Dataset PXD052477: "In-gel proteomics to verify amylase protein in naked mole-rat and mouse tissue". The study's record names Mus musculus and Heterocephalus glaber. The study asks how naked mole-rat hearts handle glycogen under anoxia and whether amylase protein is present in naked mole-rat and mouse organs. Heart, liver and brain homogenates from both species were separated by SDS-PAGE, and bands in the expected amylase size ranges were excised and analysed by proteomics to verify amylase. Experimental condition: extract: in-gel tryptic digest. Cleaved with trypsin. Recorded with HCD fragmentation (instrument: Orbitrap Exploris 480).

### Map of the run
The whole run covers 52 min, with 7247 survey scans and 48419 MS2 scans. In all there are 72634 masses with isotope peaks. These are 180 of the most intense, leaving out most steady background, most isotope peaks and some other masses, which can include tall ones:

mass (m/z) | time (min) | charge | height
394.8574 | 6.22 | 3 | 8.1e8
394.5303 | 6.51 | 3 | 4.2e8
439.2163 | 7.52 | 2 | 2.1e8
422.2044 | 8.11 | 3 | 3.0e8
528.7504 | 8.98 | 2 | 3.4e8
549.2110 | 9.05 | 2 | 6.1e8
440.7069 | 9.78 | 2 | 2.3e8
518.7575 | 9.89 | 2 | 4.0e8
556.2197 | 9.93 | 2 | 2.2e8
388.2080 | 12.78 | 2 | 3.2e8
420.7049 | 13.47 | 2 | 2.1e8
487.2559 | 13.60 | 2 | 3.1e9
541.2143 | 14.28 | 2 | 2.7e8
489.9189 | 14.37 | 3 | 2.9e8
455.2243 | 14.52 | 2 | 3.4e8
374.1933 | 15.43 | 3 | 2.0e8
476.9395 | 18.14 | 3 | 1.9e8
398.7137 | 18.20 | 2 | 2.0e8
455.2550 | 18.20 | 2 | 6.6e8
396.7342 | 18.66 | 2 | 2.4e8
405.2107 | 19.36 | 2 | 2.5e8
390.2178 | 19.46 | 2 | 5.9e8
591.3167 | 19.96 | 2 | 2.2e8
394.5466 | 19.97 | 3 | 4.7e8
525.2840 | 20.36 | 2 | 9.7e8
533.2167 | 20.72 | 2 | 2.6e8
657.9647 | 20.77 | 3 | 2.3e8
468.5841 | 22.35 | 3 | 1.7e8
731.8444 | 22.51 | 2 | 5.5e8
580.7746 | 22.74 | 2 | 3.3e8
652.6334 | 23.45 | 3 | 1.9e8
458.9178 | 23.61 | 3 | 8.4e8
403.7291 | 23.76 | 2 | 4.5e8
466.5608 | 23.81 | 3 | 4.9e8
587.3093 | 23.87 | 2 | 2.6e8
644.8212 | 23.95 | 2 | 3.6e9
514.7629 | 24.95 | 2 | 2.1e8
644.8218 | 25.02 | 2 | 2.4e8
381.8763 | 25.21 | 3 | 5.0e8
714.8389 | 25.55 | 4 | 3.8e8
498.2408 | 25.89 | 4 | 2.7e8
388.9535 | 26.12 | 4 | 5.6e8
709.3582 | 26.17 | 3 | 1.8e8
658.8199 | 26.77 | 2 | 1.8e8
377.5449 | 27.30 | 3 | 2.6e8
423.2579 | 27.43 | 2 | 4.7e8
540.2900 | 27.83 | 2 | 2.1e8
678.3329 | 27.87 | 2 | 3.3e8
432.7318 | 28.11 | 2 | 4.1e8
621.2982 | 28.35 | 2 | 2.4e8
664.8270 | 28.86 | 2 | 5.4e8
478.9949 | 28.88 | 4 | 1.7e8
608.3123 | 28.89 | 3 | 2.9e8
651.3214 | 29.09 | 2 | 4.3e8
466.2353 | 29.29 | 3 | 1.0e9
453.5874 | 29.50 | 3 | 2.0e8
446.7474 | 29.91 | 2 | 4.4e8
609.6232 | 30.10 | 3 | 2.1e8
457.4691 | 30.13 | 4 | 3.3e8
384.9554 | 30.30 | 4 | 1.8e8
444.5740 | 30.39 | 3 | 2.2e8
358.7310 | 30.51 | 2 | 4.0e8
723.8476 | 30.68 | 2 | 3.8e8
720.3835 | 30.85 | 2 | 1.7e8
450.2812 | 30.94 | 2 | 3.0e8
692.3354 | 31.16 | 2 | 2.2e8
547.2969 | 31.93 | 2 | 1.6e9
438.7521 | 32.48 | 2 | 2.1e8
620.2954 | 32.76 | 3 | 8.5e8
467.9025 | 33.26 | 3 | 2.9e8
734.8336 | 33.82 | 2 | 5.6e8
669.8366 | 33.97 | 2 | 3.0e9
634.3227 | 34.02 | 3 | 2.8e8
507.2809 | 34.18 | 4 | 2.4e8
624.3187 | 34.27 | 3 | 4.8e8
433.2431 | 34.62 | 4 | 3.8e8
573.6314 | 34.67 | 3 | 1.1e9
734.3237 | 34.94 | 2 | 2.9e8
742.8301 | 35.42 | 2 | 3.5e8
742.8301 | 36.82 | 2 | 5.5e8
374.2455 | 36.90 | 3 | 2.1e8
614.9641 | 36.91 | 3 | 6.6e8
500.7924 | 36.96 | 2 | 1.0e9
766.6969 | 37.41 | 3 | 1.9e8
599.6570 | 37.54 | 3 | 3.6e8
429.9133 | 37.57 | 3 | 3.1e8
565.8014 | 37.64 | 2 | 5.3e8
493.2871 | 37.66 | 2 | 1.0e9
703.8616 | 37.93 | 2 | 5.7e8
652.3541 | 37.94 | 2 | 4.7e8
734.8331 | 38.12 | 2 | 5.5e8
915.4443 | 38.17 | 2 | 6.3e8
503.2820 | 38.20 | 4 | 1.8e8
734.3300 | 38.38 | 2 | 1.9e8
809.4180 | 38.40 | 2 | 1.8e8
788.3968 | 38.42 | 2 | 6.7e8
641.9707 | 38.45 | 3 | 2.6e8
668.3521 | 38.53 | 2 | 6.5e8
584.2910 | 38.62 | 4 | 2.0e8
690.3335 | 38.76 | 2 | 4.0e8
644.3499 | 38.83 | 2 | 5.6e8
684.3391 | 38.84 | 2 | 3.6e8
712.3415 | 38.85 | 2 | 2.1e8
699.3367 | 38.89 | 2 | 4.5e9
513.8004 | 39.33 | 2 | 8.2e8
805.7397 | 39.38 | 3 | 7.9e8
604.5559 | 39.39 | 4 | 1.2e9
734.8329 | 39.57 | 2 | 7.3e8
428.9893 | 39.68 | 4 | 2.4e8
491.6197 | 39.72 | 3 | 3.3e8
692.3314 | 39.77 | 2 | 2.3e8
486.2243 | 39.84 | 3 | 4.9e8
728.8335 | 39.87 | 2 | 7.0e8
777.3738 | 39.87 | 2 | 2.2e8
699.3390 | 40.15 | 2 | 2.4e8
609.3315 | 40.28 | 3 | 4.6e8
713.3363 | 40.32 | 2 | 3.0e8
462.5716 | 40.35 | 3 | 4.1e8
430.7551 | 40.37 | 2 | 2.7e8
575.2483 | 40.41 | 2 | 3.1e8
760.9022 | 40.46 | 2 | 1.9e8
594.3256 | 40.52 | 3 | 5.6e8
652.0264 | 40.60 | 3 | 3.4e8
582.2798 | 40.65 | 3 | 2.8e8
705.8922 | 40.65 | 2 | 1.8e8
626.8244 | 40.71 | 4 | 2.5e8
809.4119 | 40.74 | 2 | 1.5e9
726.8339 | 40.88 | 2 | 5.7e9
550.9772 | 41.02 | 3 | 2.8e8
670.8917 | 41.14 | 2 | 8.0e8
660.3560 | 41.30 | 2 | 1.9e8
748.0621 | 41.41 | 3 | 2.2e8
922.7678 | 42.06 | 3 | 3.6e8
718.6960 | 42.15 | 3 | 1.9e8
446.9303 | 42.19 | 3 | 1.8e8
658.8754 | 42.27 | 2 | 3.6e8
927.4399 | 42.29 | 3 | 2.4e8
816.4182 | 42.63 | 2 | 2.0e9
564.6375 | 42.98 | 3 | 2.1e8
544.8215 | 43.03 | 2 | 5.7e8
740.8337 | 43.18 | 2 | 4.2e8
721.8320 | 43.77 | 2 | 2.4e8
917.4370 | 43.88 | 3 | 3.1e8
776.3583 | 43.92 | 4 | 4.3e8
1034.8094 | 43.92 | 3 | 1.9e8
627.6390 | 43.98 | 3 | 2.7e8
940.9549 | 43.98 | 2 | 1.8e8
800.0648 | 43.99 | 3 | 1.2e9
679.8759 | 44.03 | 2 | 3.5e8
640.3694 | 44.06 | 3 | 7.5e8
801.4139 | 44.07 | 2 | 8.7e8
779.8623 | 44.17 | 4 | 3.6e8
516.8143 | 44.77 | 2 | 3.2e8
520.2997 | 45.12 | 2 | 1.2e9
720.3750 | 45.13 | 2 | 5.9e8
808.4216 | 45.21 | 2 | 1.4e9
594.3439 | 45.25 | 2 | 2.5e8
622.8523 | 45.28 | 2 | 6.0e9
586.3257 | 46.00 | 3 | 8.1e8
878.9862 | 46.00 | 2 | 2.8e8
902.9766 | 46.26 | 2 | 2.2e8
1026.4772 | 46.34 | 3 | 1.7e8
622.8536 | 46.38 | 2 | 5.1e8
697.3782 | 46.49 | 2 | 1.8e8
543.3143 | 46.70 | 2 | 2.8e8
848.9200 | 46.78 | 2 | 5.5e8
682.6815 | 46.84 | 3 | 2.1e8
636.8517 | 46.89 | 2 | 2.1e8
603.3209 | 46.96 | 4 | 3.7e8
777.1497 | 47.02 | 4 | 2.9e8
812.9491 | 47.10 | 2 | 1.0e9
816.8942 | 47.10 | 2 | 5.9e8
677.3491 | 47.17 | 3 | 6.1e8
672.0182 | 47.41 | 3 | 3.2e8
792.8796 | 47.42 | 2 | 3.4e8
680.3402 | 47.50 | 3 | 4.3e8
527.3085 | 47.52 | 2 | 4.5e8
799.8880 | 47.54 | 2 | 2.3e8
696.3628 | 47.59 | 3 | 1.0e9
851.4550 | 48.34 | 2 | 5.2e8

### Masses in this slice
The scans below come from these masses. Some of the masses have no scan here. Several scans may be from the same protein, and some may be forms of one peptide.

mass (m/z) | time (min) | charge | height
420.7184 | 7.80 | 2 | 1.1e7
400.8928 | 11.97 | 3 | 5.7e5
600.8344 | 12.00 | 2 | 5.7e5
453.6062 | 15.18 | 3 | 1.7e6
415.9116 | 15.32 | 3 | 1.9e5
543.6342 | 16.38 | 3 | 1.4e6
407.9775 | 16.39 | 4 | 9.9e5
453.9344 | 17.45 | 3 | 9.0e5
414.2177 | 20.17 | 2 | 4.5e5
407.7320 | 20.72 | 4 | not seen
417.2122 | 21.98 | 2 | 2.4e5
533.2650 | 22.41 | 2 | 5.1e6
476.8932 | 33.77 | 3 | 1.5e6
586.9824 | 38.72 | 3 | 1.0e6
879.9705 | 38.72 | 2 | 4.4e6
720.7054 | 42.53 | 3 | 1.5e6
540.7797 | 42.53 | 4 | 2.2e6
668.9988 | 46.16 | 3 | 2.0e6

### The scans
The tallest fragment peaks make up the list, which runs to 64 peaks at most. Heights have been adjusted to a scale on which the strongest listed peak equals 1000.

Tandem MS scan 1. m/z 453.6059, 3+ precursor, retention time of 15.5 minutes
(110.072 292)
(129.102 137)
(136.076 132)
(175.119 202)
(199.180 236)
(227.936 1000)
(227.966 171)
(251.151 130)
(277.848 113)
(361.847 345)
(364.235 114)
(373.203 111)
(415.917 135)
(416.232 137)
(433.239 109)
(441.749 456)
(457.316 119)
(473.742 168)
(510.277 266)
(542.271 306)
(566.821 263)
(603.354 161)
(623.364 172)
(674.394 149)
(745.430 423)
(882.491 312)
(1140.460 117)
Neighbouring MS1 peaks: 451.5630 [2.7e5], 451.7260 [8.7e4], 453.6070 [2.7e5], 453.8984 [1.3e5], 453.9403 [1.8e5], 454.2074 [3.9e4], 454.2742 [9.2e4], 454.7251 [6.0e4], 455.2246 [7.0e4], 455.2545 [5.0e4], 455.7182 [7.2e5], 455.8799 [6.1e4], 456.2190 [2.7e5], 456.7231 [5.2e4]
Matched peaks:
175.12,y1 +R
603.35,y5
674.39,y6 +A
745.43,y7 +A
882.49,y8 +H
441.75,y8^2
510.28,y9^2 +H
566.82,y10^2 +L
623.36,y11^2 +L
433.24,y8-NH3^2
199.18,a2
251.15,LH internal
364.24,LLH internal
110.07,immonium H
Peptide call: ILLHHAANSVKR
Confidence in the match: firm

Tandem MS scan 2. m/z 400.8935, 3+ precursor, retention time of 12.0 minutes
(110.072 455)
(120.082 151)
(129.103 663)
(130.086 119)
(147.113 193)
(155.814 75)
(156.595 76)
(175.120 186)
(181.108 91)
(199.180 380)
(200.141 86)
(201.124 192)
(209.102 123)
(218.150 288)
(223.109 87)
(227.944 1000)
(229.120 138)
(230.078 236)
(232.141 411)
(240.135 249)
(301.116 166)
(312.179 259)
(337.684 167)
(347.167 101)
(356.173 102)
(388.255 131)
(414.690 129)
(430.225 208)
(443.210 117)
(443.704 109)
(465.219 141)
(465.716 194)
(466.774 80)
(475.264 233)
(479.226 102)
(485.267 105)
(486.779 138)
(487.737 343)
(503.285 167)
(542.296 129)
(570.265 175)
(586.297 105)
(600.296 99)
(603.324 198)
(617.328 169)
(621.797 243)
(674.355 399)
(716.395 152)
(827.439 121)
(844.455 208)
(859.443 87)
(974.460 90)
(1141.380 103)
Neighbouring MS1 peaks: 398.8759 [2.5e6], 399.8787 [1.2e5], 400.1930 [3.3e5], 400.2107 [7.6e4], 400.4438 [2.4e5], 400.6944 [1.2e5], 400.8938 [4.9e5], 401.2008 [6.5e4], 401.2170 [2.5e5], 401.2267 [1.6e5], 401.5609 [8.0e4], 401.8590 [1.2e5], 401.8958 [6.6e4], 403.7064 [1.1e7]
Matched peaks:
147.11,y1 +K
218.15,y2 +A
388.26,y4 +AV
503.29,y5 +D
617.33,y6 +N
716.40,y7 +V
844.46,y8 +Q
486.78,y9^2 +K
229.12,b2 +VE
129.10,y1-H2O
130.09,y1-NH3
200.14,y2-H2O
600.30,y6-NH3
542.30,y10-H2O^2
201.12,a2
301.12,NDA internal
Peptide call: VEKQVNDAVAK
Confidence in the match: firm
Probably mixed in: IIDGGAAQKDGR, 3+, precursor 400.88. Ions: y1 175.12, y2 232.14, y3 347.17, y4 475.26, y5 603.32, y6 674.36, y9 859.44

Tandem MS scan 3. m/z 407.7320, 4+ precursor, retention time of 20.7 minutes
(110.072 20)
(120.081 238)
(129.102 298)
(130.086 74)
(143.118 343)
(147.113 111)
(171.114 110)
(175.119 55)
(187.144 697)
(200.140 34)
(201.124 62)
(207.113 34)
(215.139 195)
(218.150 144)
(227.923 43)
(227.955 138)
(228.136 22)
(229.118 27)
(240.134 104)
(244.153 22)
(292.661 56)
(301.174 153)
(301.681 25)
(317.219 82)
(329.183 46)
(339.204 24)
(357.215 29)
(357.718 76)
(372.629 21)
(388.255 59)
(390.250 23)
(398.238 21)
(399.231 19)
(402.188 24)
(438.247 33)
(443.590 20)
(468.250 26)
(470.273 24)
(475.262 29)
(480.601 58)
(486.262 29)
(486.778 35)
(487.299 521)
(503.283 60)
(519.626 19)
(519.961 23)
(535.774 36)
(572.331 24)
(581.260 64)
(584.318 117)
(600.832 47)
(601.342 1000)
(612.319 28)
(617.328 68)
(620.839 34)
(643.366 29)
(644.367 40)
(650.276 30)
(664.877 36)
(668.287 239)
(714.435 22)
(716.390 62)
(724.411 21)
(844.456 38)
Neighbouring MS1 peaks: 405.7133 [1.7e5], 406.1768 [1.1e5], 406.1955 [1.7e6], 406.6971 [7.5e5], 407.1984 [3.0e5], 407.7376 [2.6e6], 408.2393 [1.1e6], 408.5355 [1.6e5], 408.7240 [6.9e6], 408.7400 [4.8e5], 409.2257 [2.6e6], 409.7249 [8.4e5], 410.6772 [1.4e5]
Against scan 2, the neutral mass is about 427.24 Da heavier. Recurring here: that scan's y1, y2, y4, y5, y6, y7, y8 and y9^2.
Matched peaks:
147.11,y1 +K
218.15,y2 +A
317.22,y3 +V
388.26,y4 +A
503.28,y5 +D
617.33,y6 +N
716.39,y7 +V
844.46,y8 +Q
486.78,y9^2 +K
600.83,y11^2 +VE
664.88,y12^2 +K
443.59,y12^3
519.63,y14^3 +VE
171.11,b2 +AV
620.84,b11^2
129.10,y1-H2O
130.09,y1-NH3
200.14,y2-H2O
201.12,y2-NH3
486.26,y5-NH3
612.32,b11-NH3^2
143.12,a2
339.20,VEK-H2O internal
357.22,VEK internal
470.27,KQVN internal
519.96,y14^3 M+1
Peptide call: AVEKVEKQVNDAVAK
Confidence in the match: firm

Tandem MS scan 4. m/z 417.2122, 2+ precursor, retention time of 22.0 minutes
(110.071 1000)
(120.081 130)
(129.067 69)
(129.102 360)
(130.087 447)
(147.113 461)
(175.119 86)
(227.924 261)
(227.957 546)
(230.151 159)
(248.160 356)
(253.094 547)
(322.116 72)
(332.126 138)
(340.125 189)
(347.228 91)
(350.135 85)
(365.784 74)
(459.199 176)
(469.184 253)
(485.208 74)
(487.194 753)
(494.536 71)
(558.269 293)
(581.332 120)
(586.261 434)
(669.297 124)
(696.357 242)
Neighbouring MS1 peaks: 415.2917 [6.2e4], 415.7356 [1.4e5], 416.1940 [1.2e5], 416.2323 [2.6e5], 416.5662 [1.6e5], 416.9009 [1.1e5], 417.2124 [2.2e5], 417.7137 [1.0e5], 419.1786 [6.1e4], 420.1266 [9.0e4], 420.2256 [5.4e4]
Matched peaks:
147.11,y1 +K
248.16,y2 +T
347.23,y3 +V
581.33,y5 +SF
696.36,y6 +D
253.09,b2 +HD
340.13,b3 +S
487.19,b4 +F
586.26,b5 +V
129.10,y1-H2O
130.09,y1-NH3
230.15,y2-H2O
322.12,b3-H2O
469.18,b4-H2O
669.30,b6-H2O
459.20,a4
558.27,a5
332.13,DSF-H2O internal
350.14,DSF internal
110.07,immonium H
120.08,immonium F
Peptide call: HDSFVTK
Confidence in the match: firm

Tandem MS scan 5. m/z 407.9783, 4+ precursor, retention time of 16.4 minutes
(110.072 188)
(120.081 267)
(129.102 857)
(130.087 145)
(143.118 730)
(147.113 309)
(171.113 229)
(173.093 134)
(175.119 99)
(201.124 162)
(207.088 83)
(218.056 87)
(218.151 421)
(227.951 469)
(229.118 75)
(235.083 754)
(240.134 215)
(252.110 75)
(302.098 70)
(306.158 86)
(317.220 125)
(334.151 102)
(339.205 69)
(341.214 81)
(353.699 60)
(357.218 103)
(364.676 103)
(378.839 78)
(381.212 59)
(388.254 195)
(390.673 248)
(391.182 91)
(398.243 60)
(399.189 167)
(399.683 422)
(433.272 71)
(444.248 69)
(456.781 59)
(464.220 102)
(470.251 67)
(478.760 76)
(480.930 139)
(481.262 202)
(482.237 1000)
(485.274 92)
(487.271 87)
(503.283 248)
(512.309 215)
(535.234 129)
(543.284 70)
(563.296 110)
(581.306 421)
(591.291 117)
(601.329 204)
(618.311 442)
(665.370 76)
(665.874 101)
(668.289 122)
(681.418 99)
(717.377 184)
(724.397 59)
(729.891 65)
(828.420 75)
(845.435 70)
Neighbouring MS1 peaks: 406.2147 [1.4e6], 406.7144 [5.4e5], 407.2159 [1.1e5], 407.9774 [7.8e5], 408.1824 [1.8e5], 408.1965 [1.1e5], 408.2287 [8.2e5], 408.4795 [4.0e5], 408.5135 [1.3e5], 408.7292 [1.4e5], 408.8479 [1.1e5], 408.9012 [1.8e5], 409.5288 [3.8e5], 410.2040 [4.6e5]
Relative to scan 3, the neutral mass is about 0.99 Da heavier. The peaks in common include that scan's b2, y1, y2, y3, y4 and y5. Shifted by that mass, divided by the ion's charge: that scan's y6 to 618.31, y7 to 717.38, y8 to 845.44, y9^2 to 487.27, y11^2 to 601.33.
Matched peaks:
147.11,y1 +K
218.15,y2 +A
317.22,y3 +V
388.25,y4 +A
503.28,y5 +D
618.31,y6 +N[+0.9840]
717.38,y7 +V
845.44,y8 +Q
487.27,y9^2 +K
601.33,y11^2 +VE
665.37,y12^2 +K
729.89,y13^2 +E
171.11,b2 +AV
129.10,y1-H2O
130.09,y1-NH3
201.12,y2-NH3
485.27,y5-H2O
828.42,y8-NH3
478.76,y9-NH3^2
543.28,y10-NH3^2
143.12,a2
302.10,N[+0.9840]DA internal
665.87,y12^2 M+1
Peptide call: AVEKVEKQVN[+0.9840]DAVAK
Confidence in the match: firm

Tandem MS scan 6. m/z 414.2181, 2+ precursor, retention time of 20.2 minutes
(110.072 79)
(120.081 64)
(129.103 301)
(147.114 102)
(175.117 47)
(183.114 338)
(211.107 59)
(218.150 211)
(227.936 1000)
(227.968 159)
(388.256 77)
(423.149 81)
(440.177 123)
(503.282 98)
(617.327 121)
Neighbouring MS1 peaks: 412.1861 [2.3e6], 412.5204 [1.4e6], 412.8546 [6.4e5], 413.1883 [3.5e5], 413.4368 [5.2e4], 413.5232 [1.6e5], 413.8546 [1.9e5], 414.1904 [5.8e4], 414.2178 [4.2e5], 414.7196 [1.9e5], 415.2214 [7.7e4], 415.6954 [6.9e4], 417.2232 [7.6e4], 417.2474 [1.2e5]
Compared with scan 2, the neutral mass is about 373.24 Da lighter. Recurring here: scan 2's y1, y2, y4, y5 and y6.
Matched peaks:
147.11,y1 +K
218.15,y2 +A
388.26,y4 +AV
503.28,y5 +D
617.33,y6 +N
211.11,b2 +[-17.0265]-QV
440.18,b4 +ND
129.10,y1-H2O
423.15,b4-NH3
183.11,a2
Peptide call: [-17.0265]-QVNDAVAK
Confidence in the match: firm

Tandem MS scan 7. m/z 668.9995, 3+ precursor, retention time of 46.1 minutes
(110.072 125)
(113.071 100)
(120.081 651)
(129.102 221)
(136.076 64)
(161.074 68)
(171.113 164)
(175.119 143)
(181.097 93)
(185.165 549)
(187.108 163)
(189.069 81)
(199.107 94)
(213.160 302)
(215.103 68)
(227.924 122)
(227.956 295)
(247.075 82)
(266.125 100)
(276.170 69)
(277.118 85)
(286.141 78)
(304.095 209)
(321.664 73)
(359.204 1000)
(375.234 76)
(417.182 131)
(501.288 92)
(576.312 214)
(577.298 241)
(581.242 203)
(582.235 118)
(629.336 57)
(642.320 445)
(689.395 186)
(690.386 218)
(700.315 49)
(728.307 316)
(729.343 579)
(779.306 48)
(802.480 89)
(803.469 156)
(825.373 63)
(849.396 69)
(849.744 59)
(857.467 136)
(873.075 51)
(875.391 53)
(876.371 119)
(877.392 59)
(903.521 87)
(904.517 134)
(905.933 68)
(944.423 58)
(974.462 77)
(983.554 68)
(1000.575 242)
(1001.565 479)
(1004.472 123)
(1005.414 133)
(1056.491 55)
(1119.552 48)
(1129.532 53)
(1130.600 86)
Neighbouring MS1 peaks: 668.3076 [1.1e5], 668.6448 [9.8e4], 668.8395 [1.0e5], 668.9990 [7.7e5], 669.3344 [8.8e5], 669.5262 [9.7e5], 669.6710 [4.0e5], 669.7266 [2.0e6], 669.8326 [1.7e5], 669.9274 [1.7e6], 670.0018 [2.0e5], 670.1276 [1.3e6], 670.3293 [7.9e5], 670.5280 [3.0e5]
Matched peaks:
175.12,y1 +R
276.17,y2 +T
375.23,y3 +V
577.30,y5 +SN[+0.9840]
690.39,y6 +L
803.47,y7 +L
904.52,y8 +T
1001.57,y9 +P
501.29,y9^2
1130.60,y10 +E
266.13,b2 +HQ
581.24,b6
728.31,b7 +F
875.39,b8 +F
983.55,y9-H2O
700.32,a7
110.07,immonium H
120.08,immonium F
Peptide call: HQSGGNFFEPTLLSN[+0.9840]VTR
Confidence in the match: good

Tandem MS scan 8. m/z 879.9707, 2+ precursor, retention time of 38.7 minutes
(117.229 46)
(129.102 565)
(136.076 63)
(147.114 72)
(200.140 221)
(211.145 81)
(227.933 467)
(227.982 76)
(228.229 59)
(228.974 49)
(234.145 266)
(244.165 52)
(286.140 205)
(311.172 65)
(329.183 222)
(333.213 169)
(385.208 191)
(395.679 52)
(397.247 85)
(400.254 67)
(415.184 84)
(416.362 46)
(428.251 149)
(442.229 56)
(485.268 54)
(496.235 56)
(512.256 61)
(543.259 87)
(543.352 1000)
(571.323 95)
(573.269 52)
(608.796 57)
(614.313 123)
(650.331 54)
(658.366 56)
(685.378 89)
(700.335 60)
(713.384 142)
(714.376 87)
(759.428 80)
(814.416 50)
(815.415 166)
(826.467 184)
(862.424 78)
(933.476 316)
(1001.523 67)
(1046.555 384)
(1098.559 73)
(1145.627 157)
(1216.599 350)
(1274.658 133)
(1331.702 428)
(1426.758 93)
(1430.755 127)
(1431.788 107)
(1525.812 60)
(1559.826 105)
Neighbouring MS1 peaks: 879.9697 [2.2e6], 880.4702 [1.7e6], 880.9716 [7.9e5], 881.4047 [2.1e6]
Matched peaks:
147.11,y1 +K
234.15,y2 +S
333.21,y3 +V
543.35,y5 +PL
658.37,y6 +D
759.43,y7 +T
933.48,y8 +C[+71.0371]
1046.56,y9 +L
1145.63,y10 +V
1274.66,y11 +E
1331.70,y12 +G
1430.76,y13 +V
1559.83,y14 +E
200.14,b2 +AK
329.18,b3 +E
428.25,b4 +V
485.27,b5 +G
614.31,b6 +E
713.38,b7 +V
826.47,b8 +L
1216.60,b11 +C[+71.0371]TD
608.80,b11^2
1525.81,b14 +PLV
129.10,y1-H2O
311.17,b3-H2O
400.25,a4
211.15,PL internal
286.14,EVG internal
385.21,VGEV internal
397.25,PLVS internal
415.18,EVGE internal
Peptide call: AKEVGEVLC[+71.0371]TDPLVSK
Confidence in the match: good

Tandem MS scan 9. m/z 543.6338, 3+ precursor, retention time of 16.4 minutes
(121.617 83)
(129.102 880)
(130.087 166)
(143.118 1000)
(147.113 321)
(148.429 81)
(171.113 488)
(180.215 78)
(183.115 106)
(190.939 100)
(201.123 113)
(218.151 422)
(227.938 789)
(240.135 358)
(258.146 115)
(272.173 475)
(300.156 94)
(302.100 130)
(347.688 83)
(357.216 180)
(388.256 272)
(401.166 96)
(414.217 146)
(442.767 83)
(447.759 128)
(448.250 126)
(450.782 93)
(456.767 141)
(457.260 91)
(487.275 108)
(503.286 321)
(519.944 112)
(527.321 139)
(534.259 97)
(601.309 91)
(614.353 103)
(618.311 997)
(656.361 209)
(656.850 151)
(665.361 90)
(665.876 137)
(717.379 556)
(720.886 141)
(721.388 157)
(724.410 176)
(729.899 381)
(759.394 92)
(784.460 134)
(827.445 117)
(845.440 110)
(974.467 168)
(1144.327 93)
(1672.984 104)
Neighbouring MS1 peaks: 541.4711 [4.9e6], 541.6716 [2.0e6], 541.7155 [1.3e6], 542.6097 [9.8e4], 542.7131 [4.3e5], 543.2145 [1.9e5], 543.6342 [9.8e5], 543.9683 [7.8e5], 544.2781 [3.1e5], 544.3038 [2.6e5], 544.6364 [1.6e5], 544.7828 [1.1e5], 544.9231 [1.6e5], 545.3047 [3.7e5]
The same neutral mass as scan 5, at another charge and at about the same time. The peaks in common include scan 5's y2, y4, y5, y6, y7, y8, y9^2 and y13^2.
Matched peaks:
147.11,y1 +K
218.15,y2 +A
388.26,y4 +AV
503.29,y5 +D
618.31,y6 +N[+0.9840]
717.38,y7 +V
845.44,y8 +Q
487.28,y9^2 +K
729.90,y13^2
171.11,b2 +AV
300.16,b3 +E
527.32,b5 +KV
656.36,b6 +E
784.46,b7 +K
456.77,b8^2 +Q
656.85,b12^2
129.10,y1-H2O
130.09,y1-NH3
201.12,y2-NH3
414.22,y8-H2O^2
720.89,y13-H2O^2
721.39,y13-NH3^2
447.76,b8-H2O^2
448.25,b8-NH3^2
143.12,a2
240.14,EK-H2O internal
258.15,EK internal
302.10,N[+0.9840]DA internal
357.22,VEK internal
401.17,VN[+0.9840]DA internal
Peptide call: AVEKVEKQVN[+0.9840]DAVAK
Confidence in the match: firm

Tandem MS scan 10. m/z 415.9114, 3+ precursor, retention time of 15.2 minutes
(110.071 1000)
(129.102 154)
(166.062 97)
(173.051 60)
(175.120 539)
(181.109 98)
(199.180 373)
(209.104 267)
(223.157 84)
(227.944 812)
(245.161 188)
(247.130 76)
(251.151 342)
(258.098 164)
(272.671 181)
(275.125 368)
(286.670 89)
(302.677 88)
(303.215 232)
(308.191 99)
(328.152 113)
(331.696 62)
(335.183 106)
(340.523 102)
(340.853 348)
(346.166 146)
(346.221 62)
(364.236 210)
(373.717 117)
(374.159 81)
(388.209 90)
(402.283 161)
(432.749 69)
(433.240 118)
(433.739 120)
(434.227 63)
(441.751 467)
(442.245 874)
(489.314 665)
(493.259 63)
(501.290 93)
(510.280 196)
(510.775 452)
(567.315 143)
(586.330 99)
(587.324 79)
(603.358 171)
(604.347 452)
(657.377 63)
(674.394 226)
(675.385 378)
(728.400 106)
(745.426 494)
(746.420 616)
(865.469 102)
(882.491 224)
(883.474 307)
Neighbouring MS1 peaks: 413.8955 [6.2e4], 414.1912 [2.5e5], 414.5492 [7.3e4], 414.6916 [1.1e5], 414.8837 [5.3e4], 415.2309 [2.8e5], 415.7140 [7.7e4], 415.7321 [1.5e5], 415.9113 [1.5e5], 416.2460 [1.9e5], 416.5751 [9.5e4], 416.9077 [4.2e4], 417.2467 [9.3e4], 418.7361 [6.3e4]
Relative to scan 1, the neutral mass is about 113.08 Da lighter. Shared peaks include that scan's y1, y5, y6, y7, y8, y8^2 and y9^2.
Matched peaks:
175.12,y1 +R
303.22,y2 +K
402.28,y3 +V
489.31,y4 +S
245.16,y4^2
603.36,y5 +N
674.39,y6 +A
745.43,y7 +A
882.49,y8 +H
441.75,y8^2
510.28,y9^2 +H
340.52,y9^3
364.24,b3 +LLH
501.29,b4 +H
251.15,b4^2
286.67,b5^2 +A
586.33,y5-NH3
657.38,y6-NH3
728.40,y7-NH3
865.47,y8-NH3
432.75,y8-H2O^2
433.24,y8-NH3^2
346.22,b3-H2O
199.18,a2
181.11,HA-CO internal
209.10,HA internal
247.13,HH-CO internal
275.13,HH internal
346.17,HHA internal
388.21,LHH internal
110.07,immonium H
433.74,y8-NH3^2 M+1
Peptide call: LLHHAANSVKR
Confidence in the match: firm

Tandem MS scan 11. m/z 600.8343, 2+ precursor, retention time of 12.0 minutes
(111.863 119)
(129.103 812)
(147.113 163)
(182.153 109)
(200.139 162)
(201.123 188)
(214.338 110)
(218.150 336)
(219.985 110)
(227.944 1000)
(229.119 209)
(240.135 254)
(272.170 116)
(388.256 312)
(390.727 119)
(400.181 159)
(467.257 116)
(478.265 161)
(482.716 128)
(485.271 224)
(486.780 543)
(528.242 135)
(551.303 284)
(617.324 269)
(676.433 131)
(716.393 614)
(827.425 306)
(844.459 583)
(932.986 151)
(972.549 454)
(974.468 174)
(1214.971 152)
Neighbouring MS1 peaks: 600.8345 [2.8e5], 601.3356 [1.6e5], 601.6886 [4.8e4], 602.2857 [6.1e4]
Same neutral mass as scan 2, at another charge and at about the same time. Shared peaks include scan 2's b2, y1, y2, y4, y6, y7, y8 and y9^2.
Matched peaks:
147.11,y1 +K
218.15,y2 +A
388.26,y4 +AV
617.32,y6 +ND
716.39,y7 +V
844.46,y8 +Q
972.55,y9 +K
486.78,y9^2
551.30,y10^2 +E
229.12,b2 +VE
485.27,b4 +KQ
129.10,y1-H2O
200.14,y2-H2O
827.43,y8-NH3
478.27,y9-NH3^2
467.26,b4-H2O
201.12,a2
400.18,VNDA internal
Peptide call: VEKQVNDAVAK
Confidence in the match: firm

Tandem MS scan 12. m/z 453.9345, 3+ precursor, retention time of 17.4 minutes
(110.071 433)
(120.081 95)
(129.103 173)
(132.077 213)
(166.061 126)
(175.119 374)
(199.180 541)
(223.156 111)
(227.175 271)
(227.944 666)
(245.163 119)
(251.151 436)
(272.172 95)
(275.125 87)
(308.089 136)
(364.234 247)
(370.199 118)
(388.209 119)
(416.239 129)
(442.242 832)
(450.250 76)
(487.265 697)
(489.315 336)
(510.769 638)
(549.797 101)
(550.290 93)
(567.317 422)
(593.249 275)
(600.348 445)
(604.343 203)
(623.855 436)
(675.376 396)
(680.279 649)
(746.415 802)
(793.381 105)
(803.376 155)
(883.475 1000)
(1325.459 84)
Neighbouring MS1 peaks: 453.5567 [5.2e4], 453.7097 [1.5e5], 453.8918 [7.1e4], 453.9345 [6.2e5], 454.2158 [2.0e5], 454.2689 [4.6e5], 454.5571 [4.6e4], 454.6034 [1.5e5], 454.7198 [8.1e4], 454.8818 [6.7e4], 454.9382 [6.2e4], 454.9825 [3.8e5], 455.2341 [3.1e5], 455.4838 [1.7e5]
Compared with scan 1, this peptide measures about 0.99 Da heavier. Recurring here: scan 1's y1. Moved by the same mass, divided by the ion's charge: scan 1's y5 to 604.34, y6 to 675.38, y7 to 746.42, y8 to 883.48, y8^2 to 442.24.
Matched peaks:
175.12,y1 +R
489.32,y4 +SVK
245.16,y4^2
604.34,y5 +N[+0.9840]
675.38,y6 +A
746.42,y7 +A
883.48,y8 +H
442.24,y8^2
510.77,y9^2 +H
567.32,y10^2 +L
623.86,y11^2 +L
416.24,y11^3
227.18,b2 +IL
199.18,a2
223.16,LH-CO internal
251.15,LH internal
275.13,HH internal
364.23,LLH internal
388.21,LHH internal
110.07,immonium H
Peptide call: ILLHHAAN[+0.9840]SVKR
Confidence in the match: firm

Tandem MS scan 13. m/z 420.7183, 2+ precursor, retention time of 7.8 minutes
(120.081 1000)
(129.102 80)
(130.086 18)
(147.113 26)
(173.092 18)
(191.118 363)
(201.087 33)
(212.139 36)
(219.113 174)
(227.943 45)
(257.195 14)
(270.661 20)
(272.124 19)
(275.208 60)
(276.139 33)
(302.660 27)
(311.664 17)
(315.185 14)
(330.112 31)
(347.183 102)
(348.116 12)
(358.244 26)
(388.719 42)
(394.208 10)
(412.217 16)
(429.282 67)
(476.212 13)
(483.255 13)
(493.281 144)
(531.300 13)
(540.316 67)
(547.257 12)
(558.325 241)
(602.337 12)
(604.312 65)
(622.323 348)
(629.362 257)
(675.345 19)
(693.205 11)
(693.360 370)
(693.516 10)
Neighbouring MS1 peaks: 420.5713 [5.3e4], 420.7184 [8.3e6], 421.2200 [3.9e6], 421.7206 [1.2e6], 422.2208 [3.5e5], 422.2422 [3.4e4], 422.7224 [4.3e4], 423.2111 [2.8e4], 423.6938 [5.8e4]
Matched peaks:
147.11,y1 +K
275.21,y2 +K
493.28,y4 +AM[+15.9949]
622.32,y5 +E
311.66,y5^2
693.36,y6 +A
347.18,y6^2
219.11,b2 +FA
129.10,y1-H2O
130.09,y1-NH3
257.20,y2-H2O
358.24,y3-CH4SO
429.28,y4-CH4SO
558.33,y5-CH4SO
604.31,y5-H2O
302.66,y5-H2O^2
629.36,y6-CH4SO
675.35,y6-H2O
315.19,y6-CH4SO^2
191.12,a2
388.72,p-CH4SO^2
173.09,AE-CO internal
201.09,AE internal
272.12,AEA internal
276.14,M[+15.9949]K internal
120.08,immonium F
Peptide call: FAEAM[+15.9949]KK
Confidence in the match: firm

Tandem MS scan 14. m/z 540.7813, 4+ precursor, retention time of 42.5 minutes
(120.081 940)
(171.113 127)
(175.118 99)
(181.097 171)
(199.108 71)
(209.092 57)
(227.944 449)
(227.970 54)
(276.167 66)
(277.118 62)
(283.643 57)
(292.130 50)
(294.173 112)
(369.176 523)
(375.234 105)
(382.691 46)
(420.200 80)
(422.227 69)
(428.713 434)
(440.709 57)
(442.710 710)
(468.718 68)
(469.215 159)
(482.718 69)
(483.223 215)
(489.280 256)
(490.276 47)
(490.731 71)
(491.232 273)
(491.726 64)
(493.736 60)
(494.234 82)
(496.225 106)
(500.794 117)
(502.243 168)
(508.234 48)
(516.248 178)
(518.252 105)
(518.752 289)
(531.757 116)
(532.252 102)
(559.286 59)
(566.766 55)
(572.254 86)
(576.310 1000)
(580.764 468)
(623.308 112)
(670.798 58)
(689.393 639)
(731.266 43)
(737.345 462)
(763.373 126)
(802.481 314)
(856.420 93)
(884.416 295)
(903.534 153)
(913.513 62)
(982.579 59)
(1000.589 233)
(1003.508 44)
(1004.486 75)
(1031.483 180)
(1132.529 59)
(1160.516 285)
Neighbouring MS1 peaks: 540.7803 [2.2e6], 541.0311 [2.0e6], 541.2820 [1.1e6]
Compared with scan 7, the neutral mass is about 155.12 Da heavier. Shared peaks include scan 7's y1, y2 and y3.
Matched peaks:
175.12,y1 +R
276.17,y2 +T
375.23,y3 +V
489.28,y4 +N
576.31,y5 +S
689.39,y6 +L
802.48,y7 +L
903.53,y8 +T
1000.59,y9 +P
500.79,y9^2
294.17,b2 +RH
422.23,b3 +Q
283.64,b5^2 +SG
623.31,b6 +G
737.35,b7 +N
369.18,b7^2
884.42,b8 +F
442.71,b8^2
1031.48,b9 +F
516.25,b9^2
1160.52,b10 +E
580.76,b10^2
559.29,y5-NH3
982.58,y9-H2O
572.25,b10-NH3^2
856.42,a8
1132.53,a10
171.11,PT-CO internal
181.10,PT-H2O internal
199.11,PT internal
277.12,FE internal
120.08,immonium F
Peptide call: RHQSGGNFFEPTLLSNVTR
Confidence in the match: firm

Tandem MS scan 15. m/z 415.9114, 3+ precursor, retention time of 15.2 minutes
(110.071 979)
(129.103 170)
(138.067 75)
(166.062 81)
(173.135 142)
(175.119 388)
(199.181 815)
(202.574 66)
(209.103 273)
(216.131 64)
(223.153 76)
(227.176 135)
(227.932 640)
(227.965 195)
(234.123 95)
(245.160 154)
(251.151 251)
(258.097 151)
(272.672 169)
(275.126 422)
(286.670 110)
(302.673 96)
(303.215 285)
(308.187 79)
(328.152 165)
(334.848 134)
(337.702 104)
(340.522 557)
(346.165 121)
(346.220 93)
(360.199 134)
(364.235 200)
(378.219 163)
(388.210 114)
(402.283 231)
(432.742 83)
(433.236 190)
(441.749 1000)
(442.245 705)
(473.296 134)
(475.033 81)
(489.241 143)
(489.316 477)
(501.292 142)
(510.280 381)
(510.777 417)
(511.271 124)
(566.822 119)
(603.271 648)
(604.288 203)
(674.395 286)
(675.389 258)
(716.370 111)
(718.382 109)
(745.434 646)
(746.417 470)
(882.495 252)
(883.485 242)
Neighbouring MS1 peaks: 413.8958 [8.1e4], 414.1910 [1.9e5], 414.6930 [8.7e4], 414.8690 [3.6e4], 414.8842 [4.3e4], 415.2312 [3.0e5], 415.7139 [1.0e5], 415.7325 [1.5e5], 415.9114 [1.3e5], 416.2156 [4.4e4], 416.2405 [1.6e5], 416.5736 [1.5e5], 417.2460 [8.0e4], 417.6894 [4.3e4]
The same precursor as scan 10 and at about the same time. Recurring here: scan 10's y4, y4^2, y6, y7, y8, y8^2, y9^2 and y9^3.
Matched peaks:
175.12,y1 +R
303.22,y2 +K
402.28,y3 +V
489.32,y4 +S
245.16,y4^2
674.40,y6 +AN
337.70,y6^2
745.43,y7 +A
882.50,y8 +H
441.75,y8^2
510.28,y9^2 +H
340.52,y9^3
566.82,y10^2 +L
378.22,y10^3
227.18,b2 +LL
364.24,b3 +H
501.29,b4 +H
251.15,b4^2
286.67,b5^2 +A
432.74,y8-H2O^2
433.24,y8-NH3^2
199.18,a2
473.30,a4
209.10,HA internal
275.13,HH internal
346.17,HHA internal
388.21,LHH internal
110.07,immonium H
Peptide call: LLHHAANSVKR
Confidence in the match: firm

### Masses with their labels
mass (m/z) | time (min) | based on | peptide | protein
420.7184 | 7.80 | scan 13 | FAEAM[+15.9949]KK | Aldh5a1
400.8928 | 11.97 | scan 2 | VEKQVNDAVAK | Aldh5a1
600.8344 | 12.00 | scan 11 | VEKQVNDAVAK | Aldh5a1
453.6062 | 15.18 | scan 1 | ILLHHAANSVKR | Aldh5a1
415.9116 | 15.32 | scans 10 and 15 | LLHHAANSVKR | Aldh5a1
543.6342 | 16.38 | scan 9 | AVEKVEKQVN[+0.9840]DAVAK | Aldh5a1
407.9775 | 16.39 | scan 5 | AVEKVEKQVN[+0.9840]DAVAK | Aldh5a1
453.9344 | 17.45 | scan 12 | ILLHHAAN[+0.9840]SVKR | Aldh5a1
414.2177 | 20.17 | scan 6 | [-17.0265]-QVNDAVAK | Aldh5a1
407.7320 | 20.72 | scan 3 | AVEKVEKQVNDAVAK | Aldh5a1
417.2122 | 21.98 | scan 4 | HDSFVTK | Aldh5a1
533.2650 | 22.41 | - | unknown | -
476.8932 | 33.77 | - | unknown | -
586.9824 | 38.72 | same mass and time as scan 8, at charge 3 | AKEVGEVLC[+71.0371]TDPLVSK | Aldh5a1
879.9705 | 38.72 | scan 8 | AKEVGEVLC[+71.0371]TDPLVSK | Aldh5a1
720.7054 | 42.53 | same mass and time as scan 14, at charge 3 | RHQSGGNFFEPTLLSNVTR | Aldh5a1
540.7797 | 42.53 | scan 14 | RHQSGGNFFEPTLLSNVTR | Aldh5a1
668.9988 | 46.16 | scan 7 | HQSGGNFFEPTLLSN[+0.9840]VTR | Aldh5a1

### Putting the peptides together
- Scans 1, 2, 3, 4, 5, 6, 7, 8, 9, 10, 11, 12, 13, 14 and 15: 10 peptides of Succinate-semialdehyde dehydrogenase, mitochondrial (Aldh5a1, Q8BWF0, Mus musculus). These scans cover residues 252-267, 279-290, 341-354, 376-390 and 400-418 of its 523 residues.